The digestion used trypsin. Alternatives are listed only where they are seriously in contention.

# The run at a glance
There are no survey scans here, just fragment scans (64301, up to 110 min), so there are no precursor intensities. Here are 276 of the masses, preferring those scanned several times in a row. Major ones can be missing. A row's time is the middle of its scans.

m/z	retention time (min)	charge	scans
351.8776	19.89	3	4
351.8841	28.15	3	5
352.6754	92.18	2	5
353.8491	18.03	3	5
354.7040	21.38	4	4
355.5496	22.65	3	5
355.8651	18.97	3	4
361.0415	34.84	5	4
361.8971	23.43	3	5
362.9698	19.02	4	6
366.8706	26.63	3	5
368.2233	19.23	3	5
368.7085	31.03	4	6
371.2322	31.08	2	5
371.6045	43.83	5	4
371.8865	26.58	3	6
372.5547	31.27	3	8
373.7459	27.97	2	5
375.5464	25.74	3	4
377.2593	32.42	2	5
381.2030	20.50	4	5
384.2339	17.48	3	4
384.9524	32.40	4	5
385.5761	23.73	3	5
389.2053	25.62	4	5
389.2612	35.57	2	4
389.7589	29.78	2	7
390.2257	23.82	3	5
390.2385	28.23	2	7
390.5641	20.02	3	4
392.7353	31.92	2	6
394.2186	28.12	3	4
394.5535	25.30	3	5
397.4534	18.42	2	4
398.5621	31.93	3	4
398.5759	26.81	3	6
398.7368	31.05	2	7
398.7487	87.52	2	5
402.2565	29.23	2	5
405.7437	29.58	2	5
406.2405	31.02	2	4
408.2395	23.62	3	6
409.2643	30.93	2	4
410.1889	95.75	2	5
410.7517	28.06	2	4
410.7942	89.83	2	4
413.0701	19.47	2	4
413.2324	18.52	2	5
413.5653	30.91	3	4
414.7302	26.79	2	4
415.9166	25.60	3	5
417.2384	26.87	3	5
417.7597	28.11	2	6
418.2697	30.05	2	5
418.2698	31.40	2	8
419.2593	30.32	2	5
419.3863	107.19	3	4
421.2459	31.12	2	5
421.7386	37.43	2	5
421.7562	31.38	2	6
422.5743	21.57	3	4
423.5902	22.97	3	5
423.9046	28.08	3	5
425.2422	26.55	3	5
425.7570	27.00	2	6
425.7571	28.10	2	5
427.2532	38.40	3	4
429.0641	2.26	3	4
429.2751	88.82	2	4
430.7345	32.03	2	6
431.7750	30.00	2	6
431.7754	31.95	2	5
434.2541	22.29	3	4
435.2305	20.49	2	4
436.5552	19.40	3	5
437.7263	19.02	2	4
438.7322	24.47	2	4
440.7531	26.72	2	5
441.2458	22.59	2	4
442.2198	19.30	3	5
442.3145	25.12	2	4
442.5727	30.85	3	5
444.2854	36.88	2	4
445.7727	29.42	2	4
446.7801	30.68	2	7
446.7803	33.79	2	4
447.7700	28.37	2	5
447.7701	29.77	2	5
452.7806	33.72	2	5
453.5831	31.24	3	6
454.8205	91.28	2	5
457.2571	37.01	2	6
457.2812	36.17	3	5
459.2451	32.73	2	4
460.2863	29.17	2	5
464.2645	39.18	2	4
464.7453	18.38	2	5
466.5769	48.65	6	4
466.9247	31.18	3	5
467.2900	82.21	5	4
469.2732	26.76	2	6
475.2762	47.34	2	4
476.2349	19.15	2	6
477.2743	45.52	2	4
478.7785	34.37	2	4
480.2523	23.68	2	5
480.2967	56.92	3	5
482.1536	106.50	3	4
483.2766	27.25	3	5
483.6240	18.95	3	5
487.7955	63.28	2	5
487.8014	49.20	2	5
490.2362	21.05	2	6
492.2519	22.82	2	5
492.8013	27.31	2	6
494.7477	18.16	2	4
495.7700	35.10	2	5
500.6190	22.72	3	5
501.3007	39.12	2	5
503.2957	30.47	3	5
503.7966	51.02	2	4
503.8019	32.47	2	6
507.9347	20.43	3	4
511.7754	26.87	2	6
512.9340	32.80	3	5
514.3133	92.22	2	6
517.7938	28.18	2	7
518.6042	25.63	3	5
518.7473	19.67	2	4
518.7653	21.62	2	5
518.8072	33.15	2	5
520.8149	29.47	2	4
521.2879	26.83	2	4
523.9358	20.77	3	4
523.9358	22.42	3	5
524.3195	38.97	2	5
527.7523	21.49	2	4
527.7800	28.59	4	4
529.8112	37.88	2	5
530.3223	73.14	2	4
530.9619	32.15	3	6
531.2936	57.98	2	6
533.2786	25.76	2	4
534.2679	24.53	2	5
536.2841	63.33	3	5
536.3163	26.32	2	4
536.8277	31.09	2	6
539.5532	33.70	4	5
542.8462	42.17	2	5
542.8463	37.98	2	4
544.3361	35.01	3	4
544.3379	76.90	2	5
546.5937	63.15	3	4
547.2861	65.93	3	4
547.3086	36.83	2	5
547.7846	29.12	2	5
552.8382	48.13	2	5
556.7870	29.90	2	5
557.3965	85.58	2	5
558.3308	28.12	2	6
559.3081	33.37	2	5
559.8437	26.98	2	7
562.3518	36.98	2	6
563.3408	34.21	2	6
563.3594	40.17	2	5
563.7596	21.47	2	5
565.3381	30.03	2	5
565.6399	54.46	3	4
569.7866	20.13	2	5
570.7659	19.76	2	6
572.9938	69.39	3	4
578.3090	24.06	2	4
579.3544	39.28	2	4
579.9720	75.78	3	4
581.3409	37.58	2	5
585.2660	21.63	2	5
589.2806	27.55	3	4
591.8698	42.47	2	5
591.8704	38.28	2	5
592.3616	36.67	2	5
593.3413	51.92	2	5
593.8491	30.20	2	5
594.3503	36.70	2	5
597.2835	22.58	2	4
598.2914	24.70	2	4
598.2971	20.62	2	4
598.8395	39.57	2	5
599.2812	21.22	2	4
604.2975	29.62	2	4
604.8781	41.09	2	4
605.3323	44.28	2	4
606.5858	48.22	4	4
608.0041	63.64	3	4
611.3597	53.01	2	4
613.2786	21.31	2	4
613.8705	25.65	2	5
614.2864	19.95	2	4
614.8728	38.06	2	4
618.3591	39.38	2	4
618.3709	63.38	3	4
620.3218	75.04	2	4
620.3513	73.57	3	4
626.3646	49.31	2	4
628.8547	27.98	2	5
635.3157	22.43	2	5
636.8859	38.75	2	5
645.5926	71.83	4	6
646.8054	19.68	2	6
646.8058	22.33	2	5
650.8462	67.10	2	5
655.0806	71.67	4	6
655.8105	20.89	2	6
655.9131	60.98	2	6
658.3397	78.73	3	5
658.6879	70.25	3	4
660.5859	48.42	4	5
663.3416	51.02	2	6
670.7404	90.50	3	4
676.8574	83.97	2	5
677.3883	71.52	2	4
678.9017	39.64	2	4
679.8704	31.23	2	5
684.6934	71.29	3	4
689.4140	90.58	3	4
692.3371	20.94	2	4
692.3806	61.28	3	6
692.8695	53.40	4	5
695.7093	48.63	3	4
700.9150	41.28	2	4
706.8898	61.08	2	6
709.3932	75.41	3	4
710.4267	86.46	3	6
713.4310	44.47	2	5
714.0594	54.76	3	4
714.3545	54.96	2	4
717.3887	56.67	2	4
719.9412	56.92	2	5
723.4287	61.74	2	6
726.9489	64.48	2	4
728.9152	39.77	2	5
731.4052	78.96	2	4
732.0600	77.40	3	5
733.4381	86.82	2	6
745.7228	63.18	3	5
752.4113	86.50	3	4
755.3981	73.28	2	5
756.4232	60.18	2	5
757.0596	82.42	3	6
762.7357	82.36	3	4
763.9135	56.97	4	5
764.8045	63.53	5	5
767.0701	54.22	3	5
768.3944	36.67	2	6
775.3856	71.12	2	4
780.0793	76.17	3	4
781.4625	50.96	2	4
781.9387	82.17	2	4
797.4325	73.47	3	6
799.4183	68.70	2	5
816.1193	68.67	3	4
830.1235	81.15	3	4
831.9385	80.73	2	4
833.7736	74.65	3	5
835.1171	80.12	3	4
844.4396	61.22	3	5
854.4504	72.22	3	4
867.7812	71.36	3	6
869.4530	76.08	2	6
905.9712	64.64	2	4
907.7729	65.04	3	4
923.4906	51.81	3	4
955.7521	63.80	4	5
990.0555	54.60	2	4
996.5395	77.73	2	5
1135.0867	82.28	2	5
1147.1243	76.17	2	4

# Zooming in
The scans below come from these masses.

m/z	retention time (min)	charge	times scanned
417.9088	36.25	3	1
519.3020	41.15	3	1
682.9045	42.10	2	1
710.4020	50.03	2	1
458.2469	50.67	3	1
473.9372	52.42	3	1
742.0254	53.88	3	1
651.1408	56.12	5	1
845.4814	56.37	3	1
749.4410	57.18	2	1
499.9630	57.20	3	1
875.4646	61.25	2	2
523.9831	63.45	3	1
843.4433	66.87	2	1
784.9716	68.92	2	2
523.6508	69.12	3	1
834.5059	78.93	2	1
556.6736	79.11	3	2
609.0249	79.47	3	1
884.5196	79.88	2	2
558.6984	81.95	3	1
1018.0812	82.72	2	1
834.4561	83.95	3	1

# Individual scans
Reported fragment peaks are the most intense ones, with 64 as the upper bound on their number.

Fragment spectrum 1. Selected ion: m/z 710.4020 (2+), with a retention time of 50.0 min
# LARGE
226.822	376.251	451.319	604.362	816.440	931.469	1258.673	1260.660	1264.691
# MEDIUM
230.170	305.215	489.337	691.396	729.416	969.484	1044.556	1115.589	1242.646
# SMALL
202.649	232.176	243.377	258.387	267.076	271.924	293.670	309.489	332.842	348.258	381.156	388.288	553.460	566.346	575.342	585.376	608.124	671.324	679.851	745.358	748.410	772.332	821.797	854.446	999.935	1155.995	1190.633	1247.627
ID: [+304.2071]-ALDSYDK[+304.2071]
Match confidence: very strong
Close rivals: none
Ion assignments: {"cleaved tag": 305.215, "a1": 348.258, "b1": 376.251, "y1": 451.319, "b2": 489.337, "y2": 566.346, "b3": 604.362, "b4": 691.396, "y3": 729.416, "y4": 816.440, "y5": 931.469, "b6": 969.484, "y6": 1044.556}

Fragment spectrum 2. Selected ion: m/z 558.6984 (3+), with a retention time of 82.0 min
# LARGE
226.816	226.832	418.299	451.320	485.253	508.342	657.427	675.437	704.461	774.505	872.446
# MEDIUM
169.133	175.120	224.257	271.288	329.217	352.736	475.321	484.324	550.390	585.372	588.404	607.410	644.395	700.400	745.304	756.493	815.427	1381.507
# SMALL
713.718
ID: [+304.2071]-GILSVPVPVGK[+304.2071]
Match confidence: very strong
Close rivals: none
Ion assignments: {"y4++": 352.736, "y1": 451.320, "b2": 475.321, "y2": 508.342, "b3": 588.404, "y3": 607.410, "b4-H2O": 657.427, "b4": 675.437, "y4": 704.461, "b5-H2O": 756.493, "b5": 774.505}

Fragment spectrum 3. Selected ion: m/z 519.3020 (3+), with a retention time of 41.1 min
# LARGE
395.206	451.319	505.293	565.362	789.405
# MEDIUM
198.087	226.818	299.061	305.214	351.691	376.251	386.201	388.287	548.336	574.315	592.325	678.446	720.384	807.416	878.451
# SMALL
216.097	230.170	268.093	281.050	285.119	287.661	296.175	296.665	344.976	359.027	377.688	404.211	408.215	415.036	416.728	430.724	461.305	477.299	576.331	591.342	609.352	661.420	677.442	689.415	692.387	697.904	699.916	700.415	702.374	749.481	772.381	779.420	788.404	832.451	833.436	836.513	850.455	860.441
ID: [+304.2071]-AESQSAINK[+304.2071]
Match confidence: very strong
Close rivals: none
Ion assignments: {"SQ-H2O internal": 198.087, "SQ internal": 216.097, "cleaved tag": 305.214, "b1": 376.251, "SAIN internal": 386.201, "y1": 451.319, "a2": 477.299, "b2": 505.293, "y2-NH3": 548.336, "y2": 565.362, "b3-H2O": 574.315, "b3": 592.325, "y3-NH3": 661.420, "y3": 678.446, "a4": 692.387, "b4-H2O": 702.374, "b4": 720.384, "y4": 749.481, "a5": 779.420, "b5-H2O": 789.405, "b5": 807.416, "y5": 836.513, "a6": 850.455, "b6-H2O": 860.441, "b6": 878.451}

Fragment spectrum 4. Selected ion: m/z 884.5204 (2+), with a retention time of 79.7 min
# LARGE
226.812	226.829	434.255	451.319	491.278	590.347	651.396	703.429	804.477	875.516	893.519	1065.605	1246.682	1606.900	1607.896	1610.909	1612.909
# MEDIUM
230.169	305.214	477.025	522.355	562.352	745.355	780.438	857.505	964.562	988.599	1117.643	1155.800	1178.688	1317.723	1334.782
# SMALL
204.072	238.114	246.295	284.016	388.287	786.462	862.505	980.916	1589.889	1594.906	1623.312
ID: [+304.2071]-EGVITALEEAK[+304.2071]
Match confidence: very strong
Close rivals: none
Ion assignments: {"cleaved tag": 305.214, "b1": 434.255, "y1": 451.319, "b2": 491.278, "y2": 522.355, "a3": 562.352, "b3": 590.347, "y3": 651.396, "b4": 703.429, "y4": 780.438, "b5-H2O": 786.462, "b5": 804.477, "b6-H2O": 857.505, "b6": 875.516, "y5": 893.519, "y6": 964.562, "b7": 988.599, "y7": 1065.605, "b8": 1117.643, "y8": 1178.688, "b9": 1246.682, "b10": 1317.723, "y10": 1334.782}

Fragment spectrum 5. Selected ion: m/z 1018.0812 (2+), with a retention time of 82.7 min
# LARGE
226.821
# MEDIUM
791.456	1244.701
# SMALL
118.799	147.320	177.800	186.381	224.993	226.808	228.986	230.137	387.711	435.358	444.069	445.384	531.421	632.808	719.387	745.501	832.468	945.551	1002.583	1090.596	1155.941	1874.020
ID: [+304.2071]-DGIELLGLEPENK[+304.2071]
Match confidence: strong
Close rivals: none
Ion assignments: {"b4": 719.387, "y4": 791.456, "b5": 832.468, "b6": 945.551, "b7": 1002.583, "y7": 1090.596, "b9": 1244.701}

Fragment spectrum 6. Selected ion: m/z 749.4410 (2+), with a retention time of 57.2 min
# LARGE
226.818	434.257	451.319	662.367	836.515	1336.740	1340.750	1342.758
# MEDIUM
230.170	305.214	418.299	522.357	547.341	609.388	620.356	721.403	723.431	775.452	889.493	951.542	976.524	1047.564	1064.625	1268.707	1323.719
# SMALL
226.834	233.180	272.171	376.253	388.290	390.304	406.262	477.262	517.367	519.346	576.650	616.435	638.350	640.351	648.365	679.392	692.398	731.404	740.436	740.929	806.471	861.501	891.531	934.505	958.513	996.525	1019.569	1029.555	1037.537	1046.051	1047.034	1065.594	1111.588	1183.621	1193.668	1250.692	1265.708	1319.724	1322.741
ID: [+304.2071]-EIDLNSAK[+304.2071]
Match confidence: weak
Close rivals: [+304.2071]-EIDINSAK[+304.2071] [weak]
Ion assignments for the first candidate: {"cleaved tag": 305.214, "a1": 406.262, "b1": 434.257, "y1": 451.319, "a2": 519.346, "y2": 522.357, "b2": 547.341, "y3": 609.388, "b3": 662.367, "y4": 723.431, "parent-H2O++": 740.436, "parent-NH3++": 740.929, "b4": 775.452, "y5": 836.515, "a5": 861.501, "b5": 889.493, "y6": 951.542, "b6-H2O": 958.513, "b6": 976.524, "a7": 1019.569, "b7-H2O": 1029.555, "b7": 1047.564, "y7": 1064.625}

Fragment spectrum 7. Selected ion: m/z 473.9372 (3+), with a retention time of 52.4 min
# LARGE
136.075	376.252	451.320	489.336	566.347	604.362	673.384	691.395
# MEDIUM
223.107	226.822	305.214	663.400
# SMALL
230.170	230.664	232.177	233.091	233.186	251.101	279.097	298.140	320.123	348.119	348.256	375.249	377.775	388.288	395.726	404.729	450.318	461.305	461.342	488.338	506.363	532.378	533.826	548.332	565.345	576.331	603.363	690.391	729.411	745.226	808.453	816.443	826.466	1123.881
The same neutral mass as scan 1, at another charge, but 2 min later. The peaks in common include that scan's b1, b2, b3, b4, y1, y2, y3 and y4.
ID: [+304.2071]-ALDSYDK[+304.2071]
Match confidence: very strong
Close rivals: none
Ion assignments: {"imm Y": 136.075, "SY-CO internal": 223.107, "SY-H2O internal": 233.091, "SY internal": 251.101, "YD internal": 279.097, "cleaved tag": 305.214, "a1": 348.256, "b1": 376.252, "y1": 451.320, "a2": 461.342, "b2": 489.336, "y2-H2O": 548.332, "y2": 566.347, "b3": 604.362, "a4": 663.400, "b4-H2O": 673.384, "b4": 691.395, "y3": 729.411, "y4": 816.443}

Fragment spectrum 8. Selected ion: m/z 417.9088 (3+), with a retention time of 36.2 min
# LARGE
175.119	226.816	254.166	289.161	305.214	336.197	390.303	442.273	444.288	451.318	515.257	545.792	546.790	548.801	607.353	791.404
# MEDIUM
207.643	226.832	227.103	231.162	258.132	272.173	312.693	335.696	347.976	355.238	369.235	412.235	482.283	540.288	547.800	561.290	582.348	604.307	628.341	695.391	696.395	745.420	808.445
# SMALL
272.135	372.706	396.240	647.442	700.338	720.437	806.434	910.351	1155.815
ID: [+304.2071]-RYLPENR
Match confidence: very strong
Close rivals: none
Ion assignments: {"y1": 175.119, "b1++": 231.162, "y4++": 258.132, "y2-NH3": 272.135, "y2": 289.161, "cleaved tag": 305.214, "b2++": 312.693, "b3++": 369.235, "parent-NH3+++": 412.235, "b5++": 482.283, "y4": 515.257, "b2-NH3": 607.353, "y5": 628.341, "b3-NH3": 720.437, "y6": 791.404}

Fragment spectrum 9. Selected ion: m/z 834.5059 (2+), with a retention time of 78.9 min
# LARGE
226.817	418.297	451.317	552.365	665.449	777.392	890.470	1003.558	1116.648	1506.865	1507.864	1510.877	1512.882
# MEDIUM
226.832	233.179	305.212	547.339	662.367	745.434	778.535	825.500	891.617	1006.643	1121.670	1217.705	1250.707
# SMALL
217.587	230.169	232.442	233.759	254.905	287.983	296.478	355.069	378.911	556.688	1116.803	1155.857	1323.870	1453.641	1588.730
ID: [+304.2071]-LEDDILITK[+304.2071]
Match confidence: very strong
Close rivals: none
Ion assignments: {"cleaved tag": 305.212, "b1": 418.297, "y1": 451.317, "b2": 547.339, "y2": 552.365, "b3": 662.367, "y3": 665.449, "b4": 777.392, "y4": 778.535, "parent-H2O++": 825.500, "b5": 890.470, "y5": 891.617, "b6": 1003.558, "y6": 1006.643, "b7": 1116.648, "y7": 1121.670, "y8": 1250.707}

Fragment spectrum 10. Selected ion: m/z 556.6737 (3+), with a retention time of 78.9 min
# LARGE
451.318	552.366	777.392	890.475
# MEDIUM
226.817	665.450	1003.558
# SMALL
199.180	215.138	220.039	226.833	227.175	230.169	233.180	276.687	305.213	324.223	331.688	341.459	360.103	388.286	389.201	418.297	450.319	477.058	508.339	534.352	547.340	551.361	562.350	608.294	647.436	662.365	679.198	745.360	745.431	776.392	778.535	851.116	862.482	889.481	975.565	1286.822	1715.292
Same neutral mass as scan 9, in a different charge state and at about the same time. The peaks in common include that scan's b3, b4, b5, b6, y1, y2, y3 and y4.
ID: [+304.2071]-LEDDILITK[+304.2071]
Match confidence: very strong
Close rivals: none
Ion assignments: {"IL-CO internal": 199.180, "IT internal": 215.138, "IL internal": 227.175, "y2++": 276.687, "cleaved tag": 305.213, "y3-H2O++": 324.223, "EDD internal": 360.103, "b1": 418.297, "y1": 451.318, "y2-H2O": 534.352, "b2": 547.340, "y2": 552.366, "y3-H2O": 647.436, "b3": 662.365, "y3": 665.450, "b4": 777.392, "y4": 778.535, "a5": 862.482, "b5": 890.475, "a6": 975.565, "b6": 1003.558}

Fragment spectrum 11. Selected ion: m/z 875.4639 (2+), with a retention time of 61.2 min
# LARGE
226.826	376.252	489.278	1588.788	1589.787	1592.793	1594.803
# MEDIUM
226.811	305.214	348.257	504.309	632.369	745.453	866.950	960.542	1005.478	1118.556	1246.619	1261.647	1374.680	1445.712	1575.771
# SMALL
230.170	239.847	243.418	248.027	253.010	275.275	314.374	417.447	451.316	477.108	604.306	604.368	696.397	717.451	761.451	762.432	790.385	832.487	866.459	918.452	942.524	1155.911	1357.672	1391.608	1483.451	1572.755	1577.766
ID: [+304.2071]-AQQISQWDSNLR
Match confidence: very strong
Close rivals: none
Ion assignments: {"cleaved tag": 305.214, "a1": 348.257, "b1": 376.252, "y4": 489.278, "b2": 504.309, "y5": 604.306, "a3": 604.368, "b3": 632.369, "b4": 745.453, "y6": 790.385, "b5": 832.487, "parent-H2O++": 866.459, "parent-NH3++": 866.950, "y7": 918.452, "b6-H2O": 942.524, "b6": 960.542, "y8": 1005.478, "y9": 1118.556, "y10": 1246.619, "b8": 1261.647, "y11": 1374.680, "b10-NH3": 1445.712}

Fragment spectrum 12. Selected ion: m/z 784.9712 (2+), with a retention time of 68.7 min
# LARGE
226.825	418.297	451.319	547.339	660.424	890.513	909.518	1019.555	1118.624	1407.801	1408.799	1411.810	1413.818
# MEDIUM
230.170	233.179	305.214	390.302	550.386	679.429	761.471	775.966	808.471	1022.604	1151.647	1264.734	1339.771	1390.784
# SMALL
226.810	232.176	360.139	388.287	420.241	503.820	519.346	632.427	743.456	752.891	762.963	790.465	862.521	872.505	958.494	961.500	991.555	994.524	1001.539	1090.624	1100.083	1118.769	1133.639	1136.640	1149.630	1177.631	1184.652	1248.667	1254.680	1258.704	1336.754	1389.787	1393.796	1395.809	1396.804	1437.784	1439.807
ID: [+304.2071]-LELTEEVK[+304.2071]
Match confidence: very strong
Close rivals: none
Ion assignments: {"cleaved tag": 305.214, "TEE internal": 360.139, "a1": 390.302, "b1": 418.297, "y1": 451.319, "a2": 519.346, "b2": 547.339, "y2": 550.386, "a3": 632.427, "b3": 660.424, "y3": 679.429, "b4-H2O": 743.456, "b4": 761.471, "parent-H2O++": 775.966, "y4-H2O": 790.465, "y4": 808.471, "a5": 862.521, "b5-H2O": 872.505, "b5": 890.513, "y5": 909.518, "a6": 991.555, "b6-H2O": 1001.539, "b6": 1019.555, "y6": 1022.604, "a7": 1090.624, "b7": 1118.624, "y7-H2O": 1133.639, "y7": 1151.647}

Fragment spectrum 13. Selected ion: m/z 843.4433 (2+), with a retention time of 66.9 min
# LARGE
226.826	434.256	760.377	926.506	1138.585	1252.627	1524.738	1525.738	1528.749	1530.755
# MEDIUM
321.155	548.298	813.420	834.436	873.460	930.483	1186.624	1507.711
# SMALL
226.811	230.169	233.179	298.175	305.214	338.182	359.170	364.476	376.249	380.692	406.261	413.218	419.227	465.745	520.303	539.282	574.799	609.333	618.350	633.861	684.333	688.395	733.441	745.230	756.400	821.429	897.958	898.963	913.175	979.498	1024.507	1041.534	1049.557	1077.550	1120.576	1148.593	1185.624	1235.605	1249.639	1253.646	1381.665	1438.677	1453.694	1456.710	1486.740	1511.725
ID: [+304.2071]-ENPDIGFATVYR
Match confidence: very strong
Close rivals: none
Ion assignments: {"cleaved tag": 305.214, "y2-NH3": 321.155, "y2": 338.182, "a1": 406.261, "FATV internal": 419.227, "b1": 434.256, "a2": 520.303, "b2": 548.298, "y5": 609.333, "y6": 756.400, "b4": 760.377, "y7": 813.420, "parent-H2O++": 834.436, "b5": 873.460, "y8": 926.506, "b6": 930.483, "y9-NH3": 1024.507, "y9": 1041.534, "a7": 1049.557, "b7": 1077.550, "y10-H2O": 1120.576, "y10": 1138.585, "b8": 1148.593, "y11-NH3": 1235.605, "b9": 1249.639, "y11": 1252.627}

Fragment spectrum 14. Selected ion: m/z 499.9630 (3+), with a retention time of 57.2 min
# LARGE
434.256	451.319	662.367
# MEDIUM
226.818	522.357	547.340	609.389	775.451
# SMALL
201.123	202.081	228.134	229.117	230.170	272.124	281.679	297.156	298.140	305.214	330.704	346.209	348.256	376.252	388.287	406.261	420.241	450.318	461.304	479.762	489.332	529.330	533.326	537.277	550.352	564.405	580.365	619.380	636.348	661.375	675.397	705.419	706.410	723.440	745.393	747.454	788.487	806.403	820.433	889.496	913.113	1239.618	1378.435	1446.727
ID: [+304.2071]-EIDLNSAK[+304.2071]
Match confidence: weak
Close rivals: [+304.2071]-EIDINSAK[+304.2071] [weak]
Ion assignments for the first candidate: {"ID-CO internal": 201.123, "NS internal": 202.081, "LN internal": 228.134, "ID internal": 229.117, "cleaved tag": 305.214, "a1": 406.261, "b1": 434.256, "y1": 451.319, "y2": 522.357, "b2-H2O": 529.330, "b2": 547.340, "y3": 609.389, "b3": 662.367, "y4-H2O": 705.419, "y4-NH3": 706.410, "a4": 747.454, "b4": 775.451, "b5": 889.496}

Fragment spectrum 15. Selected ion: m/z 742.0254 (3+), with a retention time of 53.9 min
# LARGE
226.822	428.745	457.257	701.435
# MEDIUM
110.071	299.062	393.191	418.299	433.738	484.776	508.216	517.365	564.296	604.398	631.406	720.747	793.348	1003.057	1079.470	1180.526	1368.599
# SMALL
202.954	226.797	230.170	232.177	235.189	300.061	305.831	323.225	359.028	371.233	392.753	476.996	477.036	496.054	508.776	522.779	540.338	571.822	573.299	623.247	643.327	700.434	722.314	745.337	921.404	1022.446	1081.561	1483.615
ID: [+304.2071]-LVSHDGMTGTQAVDDMSR
Match confidence: very strong
Close rivals: none
Ion assignments: {"imm H": 110.071, "b4++": 371.233, "y3": 393.191, "b1": 418.299, "b5++": 428.745, "b6++": 457.257, "y4": 508.216, "b2": 517.365, "b7++": 522.779, "b8-H2O++": 564.296, "b8++": 573.299, "b3": 604.398, "y5": 623.247, "b10-H2O++": 643.327, "y6": 722.314, "y7": 793.348, "y8": 921.404, "y9": 1022.446, "y10": 1079.470, "y11": 1180.526, "y13": 1368.599, "y14": 1483.615}

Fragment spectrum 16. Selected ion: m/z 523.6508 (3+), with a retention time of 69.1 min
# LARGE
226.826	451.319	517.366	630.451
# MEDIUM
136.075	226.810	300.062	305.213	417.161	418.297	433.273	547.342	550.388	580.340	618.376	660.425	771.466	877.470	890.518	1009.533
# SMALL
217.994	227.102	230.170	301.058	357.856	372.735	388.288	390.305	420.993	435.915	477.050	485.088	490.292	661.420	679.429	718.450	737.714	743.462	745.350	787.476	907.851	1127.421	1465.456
The same neutral mass as scan 12, at another charge and at about the same time. Shared peaks include that scan's b1, b2, b3, b5, y1, y2 and y3.
ID: [+304.2071]-LELTEEVK[+304.2071]
Match confidence: very strong
Close rivals: none
Ion assignments: {"cleaved tag": 305.213, "a1": 390.305, "b1": 418.297, "y1": 451.319, "b2": 547.342, "y2": 550.388, "b3": 660.425, "y3-H2O": 661.420, "y3": 679.429, "b4-H2O": 743.462, "b5": 890.518}

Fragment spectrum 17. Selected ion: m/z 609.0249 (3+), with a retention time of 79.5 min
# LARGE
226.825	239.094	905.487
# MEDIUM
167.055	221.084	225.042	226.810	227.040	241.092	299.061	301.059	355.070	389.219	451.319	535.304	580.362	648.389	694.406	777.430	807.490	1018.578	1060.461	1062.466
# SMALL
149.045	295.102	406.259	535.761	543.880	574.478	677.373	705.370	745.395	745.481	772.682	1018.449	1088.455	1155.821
ID: [+304.2071]-TELEQLINEK[+304.2071]
Match confidence: very strong
Close rivals: none
Ion assignments: {"b1": 406.259, "y1": 451.319, "b2": 535.304, "y2": 580.362, "b3": 648.389, "y3-NH3": 677.373, "y3": 694.406, "b4": 777.430, "y4": 807.490, "b5": 905.487, "b6": 1018.578}

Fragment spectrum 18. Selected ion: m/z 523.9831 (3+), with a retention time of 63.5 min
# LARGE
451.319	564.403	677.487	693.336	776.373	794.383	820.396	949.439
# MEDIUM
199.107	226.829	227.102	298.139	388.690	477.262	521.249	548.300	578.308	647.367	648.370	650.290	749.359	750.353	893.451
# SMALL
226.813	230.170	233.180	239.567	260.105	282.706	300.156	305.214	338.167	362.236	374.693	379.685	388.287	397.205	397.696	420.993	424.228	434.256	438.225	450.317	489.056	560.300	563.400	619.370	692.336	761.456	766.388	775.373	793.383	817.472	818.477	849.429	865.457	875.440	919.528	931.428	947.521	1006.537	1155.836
ID: [+304.2071]-GDTDTVLLK[+304.2071]
Match confidence: very strong
Close rivals: none
Ion assignments: {"y2++": 282.706, "cleaved tag": 305.214, "b1": 362.236, "y1": 451.319, "b2": 477.262, "b3-H2O": 560.300, "y2": 564.403, "b3": 578.308, "y3": 677.487, "b4": 693.336, "a5": 766.388, "b5-H2O": 776.373, "b5": 794.383, "a6": 865.457, "b6-H2O": 875.440, "b6": 893.451, "b7": 1006.537}

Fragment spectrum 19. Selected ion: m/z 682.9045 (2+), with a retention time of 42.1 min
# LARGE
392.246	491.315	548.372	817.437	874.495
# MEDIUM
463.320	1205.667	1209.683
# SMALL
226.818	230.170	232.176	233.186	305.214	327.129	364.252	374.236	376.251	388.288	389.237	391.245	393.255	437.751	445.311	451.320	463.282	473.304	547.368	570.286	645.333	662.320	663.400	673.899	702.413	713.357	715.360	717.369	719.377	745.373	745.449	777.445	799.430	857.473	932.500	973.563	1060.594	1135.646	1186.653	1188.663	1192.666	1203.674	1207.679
ID: [+304.2071]-SVPNDPK[+304.2071]
Match confidence: very strong
Close rivals: none
Ion assignments: {"cleaved tag": 305.214, "PND internal": 327.129, "a1": 364.252, "b1": 392.246, "y5++": 437.751, "y1": 451.320, "a2": 463.320, "b2-H2O": 473.304, "b2": 491.315, "y2": 548.372, "y3": 663.400, "parent-H2O++": 673.899, "b4": 702.413, "y4": 777.445, "b5-H2O": 799.430, "b5": 817.437, "y5-NH3": 857.473, "y5": 874.495, "y6": 973.563}

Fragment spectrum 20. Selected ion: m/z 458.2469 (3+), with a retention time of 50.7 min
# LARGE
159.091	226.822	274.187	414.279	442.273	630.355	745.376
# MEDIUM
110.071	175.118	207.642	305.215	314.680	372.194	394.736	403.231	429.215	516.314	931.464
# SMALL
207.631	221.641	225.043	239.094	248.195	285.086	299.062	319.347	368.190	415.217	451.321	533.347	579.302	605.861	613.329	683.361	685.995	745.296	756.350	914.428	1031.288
ID: [+304.2071]-HWDNIEVR
Match confidence: very strong
Close rivals: none
Ion assignments: {"imm H": 110.071, "imm W": 159.091, "y1": 175.118, "b1++": 221.641, "y2": 274.187, "cleaved tag": 305.215, "b2++": 314.680, "b3++": 372.194, "y3": 403.231, "a1": 414.279, "b4++": 429.215, "b1": 442.273, "y4": 516.314, "y5-NH3": 613.329, "y5": 630.355, "y6": 745.376, "y7-NH3": 914.428, "y7": 931.464}

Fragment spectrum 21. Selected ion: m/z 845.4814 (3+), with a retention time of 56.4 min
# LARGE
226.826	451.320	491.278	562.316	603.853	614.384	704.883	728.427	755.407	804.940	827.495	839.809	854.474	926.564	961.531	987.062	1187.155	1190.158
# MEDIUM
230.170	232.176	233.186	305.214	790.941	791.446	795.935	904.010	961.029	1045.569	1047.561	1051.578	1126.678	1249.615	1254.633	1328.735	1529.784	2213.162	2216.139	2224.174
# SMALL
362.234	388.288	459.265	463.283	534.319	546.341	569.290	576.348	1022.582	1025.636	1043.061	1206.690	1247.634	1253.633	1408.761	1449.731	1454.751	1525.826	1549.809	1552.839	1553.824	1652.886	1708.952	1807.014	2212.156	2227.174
ID: [+304.2071]-GEAPK[+304.2071]DSDTVVVNYK[+304.2071]
Match confidence: very strong
Close rivals: none
Ion assignments: {"cleaved tag": 305.214, "b1": 362.234, "y1": 451.320, "a2": 463.283, "b2": 491.278, "a3": 534.319, "b5++": 546.341, "b3": 562.316, "b6++": 603.853, "y2": 614.384, "b8++": 704.883, "y3": 728.427, "b9++": 755.407, "b10-H2O++": 795.935, "b10++": 804.940, "y4": 827.495, "parent-NH3+++": 839.809, "b11++": 854.474, "b12++": 904.010, "y5": 926.564, "b13++": 961.029, "b13++ iso1": 961.531, "y12++": 987.062, "y13++": 1022.582, "y6": 1025.636, "y7": 1126.678, "b6": 1206.690, "y9": 1328.735, "b8": 1408.761, "b12": 1807.014}

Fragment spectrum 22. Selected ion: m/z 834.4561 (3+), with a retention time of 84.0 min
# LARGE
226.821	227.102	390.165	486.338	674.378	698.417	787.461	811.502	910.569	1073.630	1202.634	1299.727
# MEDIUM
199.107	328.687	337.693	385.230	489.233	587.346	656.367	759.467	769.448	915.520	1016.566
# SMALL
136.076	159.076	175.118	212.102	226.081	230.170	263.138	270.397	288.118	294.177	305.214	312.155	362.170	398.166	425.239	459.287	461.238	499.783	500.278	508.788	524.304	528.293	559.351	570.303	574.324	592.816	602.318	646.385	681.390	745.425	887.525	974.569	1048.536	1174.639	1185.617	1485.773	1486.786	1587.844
ID: [+304.2071]-PGQSIQTGEPEYVIPDVLVR
Match confidence: very strong
Close rivals: none
Ion assignments: {"imm Y": 136.076, "TG internal": 159.076, "y1": 175.118, "EP-CO internal": 199.107, "EP internal": 227.102, "YV internal": 263.138, "TGE internal": 288.118, "cleaved tag": 305.214, "PDV internal": 312.155, "PEY internal": 390.165, "VIPD internal": 425.239, "b2": 459.287, "y4": 486.338, "PEYV internal": 489.233, "PDVLV internal": 524.304, "a3": 559.351, "b3": 587.346, "PEYVI internal": 602.318, "a4": 646.385, "b4-H2O": 656.367, "b4": 674.378, "y6-NH3": 681.390, "y6": 698.417, "a5": 759.467, "b5-H2O": 769.448, "b5": 787.461, "y7": 811.502, "a6": 887.525, "y8": 910.569, "b6": 915.520, "b7": 1016.566, "y9": 1073.630, "a9": 1174.639, "b9": 1202.634, "y11": 1299.727}

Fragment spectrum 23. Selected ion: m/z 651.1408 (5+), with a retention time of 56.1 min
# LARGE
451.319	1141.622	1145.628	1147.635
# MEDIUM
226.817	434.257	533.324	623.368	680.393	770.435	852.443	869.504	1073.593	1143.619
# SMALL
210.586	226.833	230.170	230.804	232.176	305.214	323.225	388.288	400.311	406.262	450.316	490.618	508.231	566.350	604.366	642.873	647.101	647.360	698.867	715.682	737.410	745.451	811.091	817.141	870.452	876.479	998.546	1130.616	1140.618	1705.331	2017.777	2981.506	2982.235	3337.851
ID: none found

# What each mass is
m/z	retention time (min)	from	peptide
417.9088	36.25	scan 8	[+304.2071]-RYLPENR
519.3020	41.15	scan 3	[+304.2071]-AESQSAINK[+304.2071]
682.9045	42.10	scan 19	[+304.2071]-SVPNDPK[+304.2071]
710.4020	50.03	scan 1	[+304.2071]-ALDSYDK[+304.2071]
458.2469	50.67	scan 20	[+304.2071]-HWDNIEVR
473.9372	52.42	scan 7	[+304.2071]-ALDSYDK[+304.2071]
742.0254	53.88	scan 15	[+304.2071]-LVSHDGMTGTQAVDDMSR
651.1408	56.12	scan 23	not assigned
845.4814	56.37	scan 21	[+304.2071]-GEAPK[+304.2071]DSDTVVVNYK[+304.2071]
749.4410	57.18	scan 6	[+304.2071]-EIDLNSAK[+304.2071] (I or L uncertain)
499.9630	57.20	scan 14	[+304.2071]-EIDLNSAK[+304.2071] (I or L uncertain)
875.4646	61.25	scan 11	[+304.2071]-AQQISQWDSNLR
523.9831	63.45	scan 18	[+304.2071]-GDTDTVLLK[+304.2071]
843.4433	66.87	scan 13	[+304.2071]-ENPDIGFATVYR
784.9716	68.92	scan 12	[+304.2071]-LELTEEVK[+304.2071]
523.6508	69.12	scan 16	[+304.2071]-LELTEEVK[+304.2071]
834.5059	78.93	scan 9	[+304.2071]-LEDDILITK[+304.2071]
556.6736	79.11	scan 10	[+304.2071]-LEDDILITK[+304.2071]
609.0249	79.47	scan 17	[+304.2071]-TELEQLINEK[+304.2071]
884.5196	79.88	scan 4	[+304.2071]-EGVITALEEAK[+304.2071]
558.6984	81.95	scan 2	[+304.2071]-GILSVPVPVGK[+304.2071]
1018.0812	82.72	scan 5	[+304.2071]-DGIELLGLEPENK[+304.2071]
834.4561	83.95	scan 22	[+304.2071]-PGQSIQTGEPEYVIPDVLVR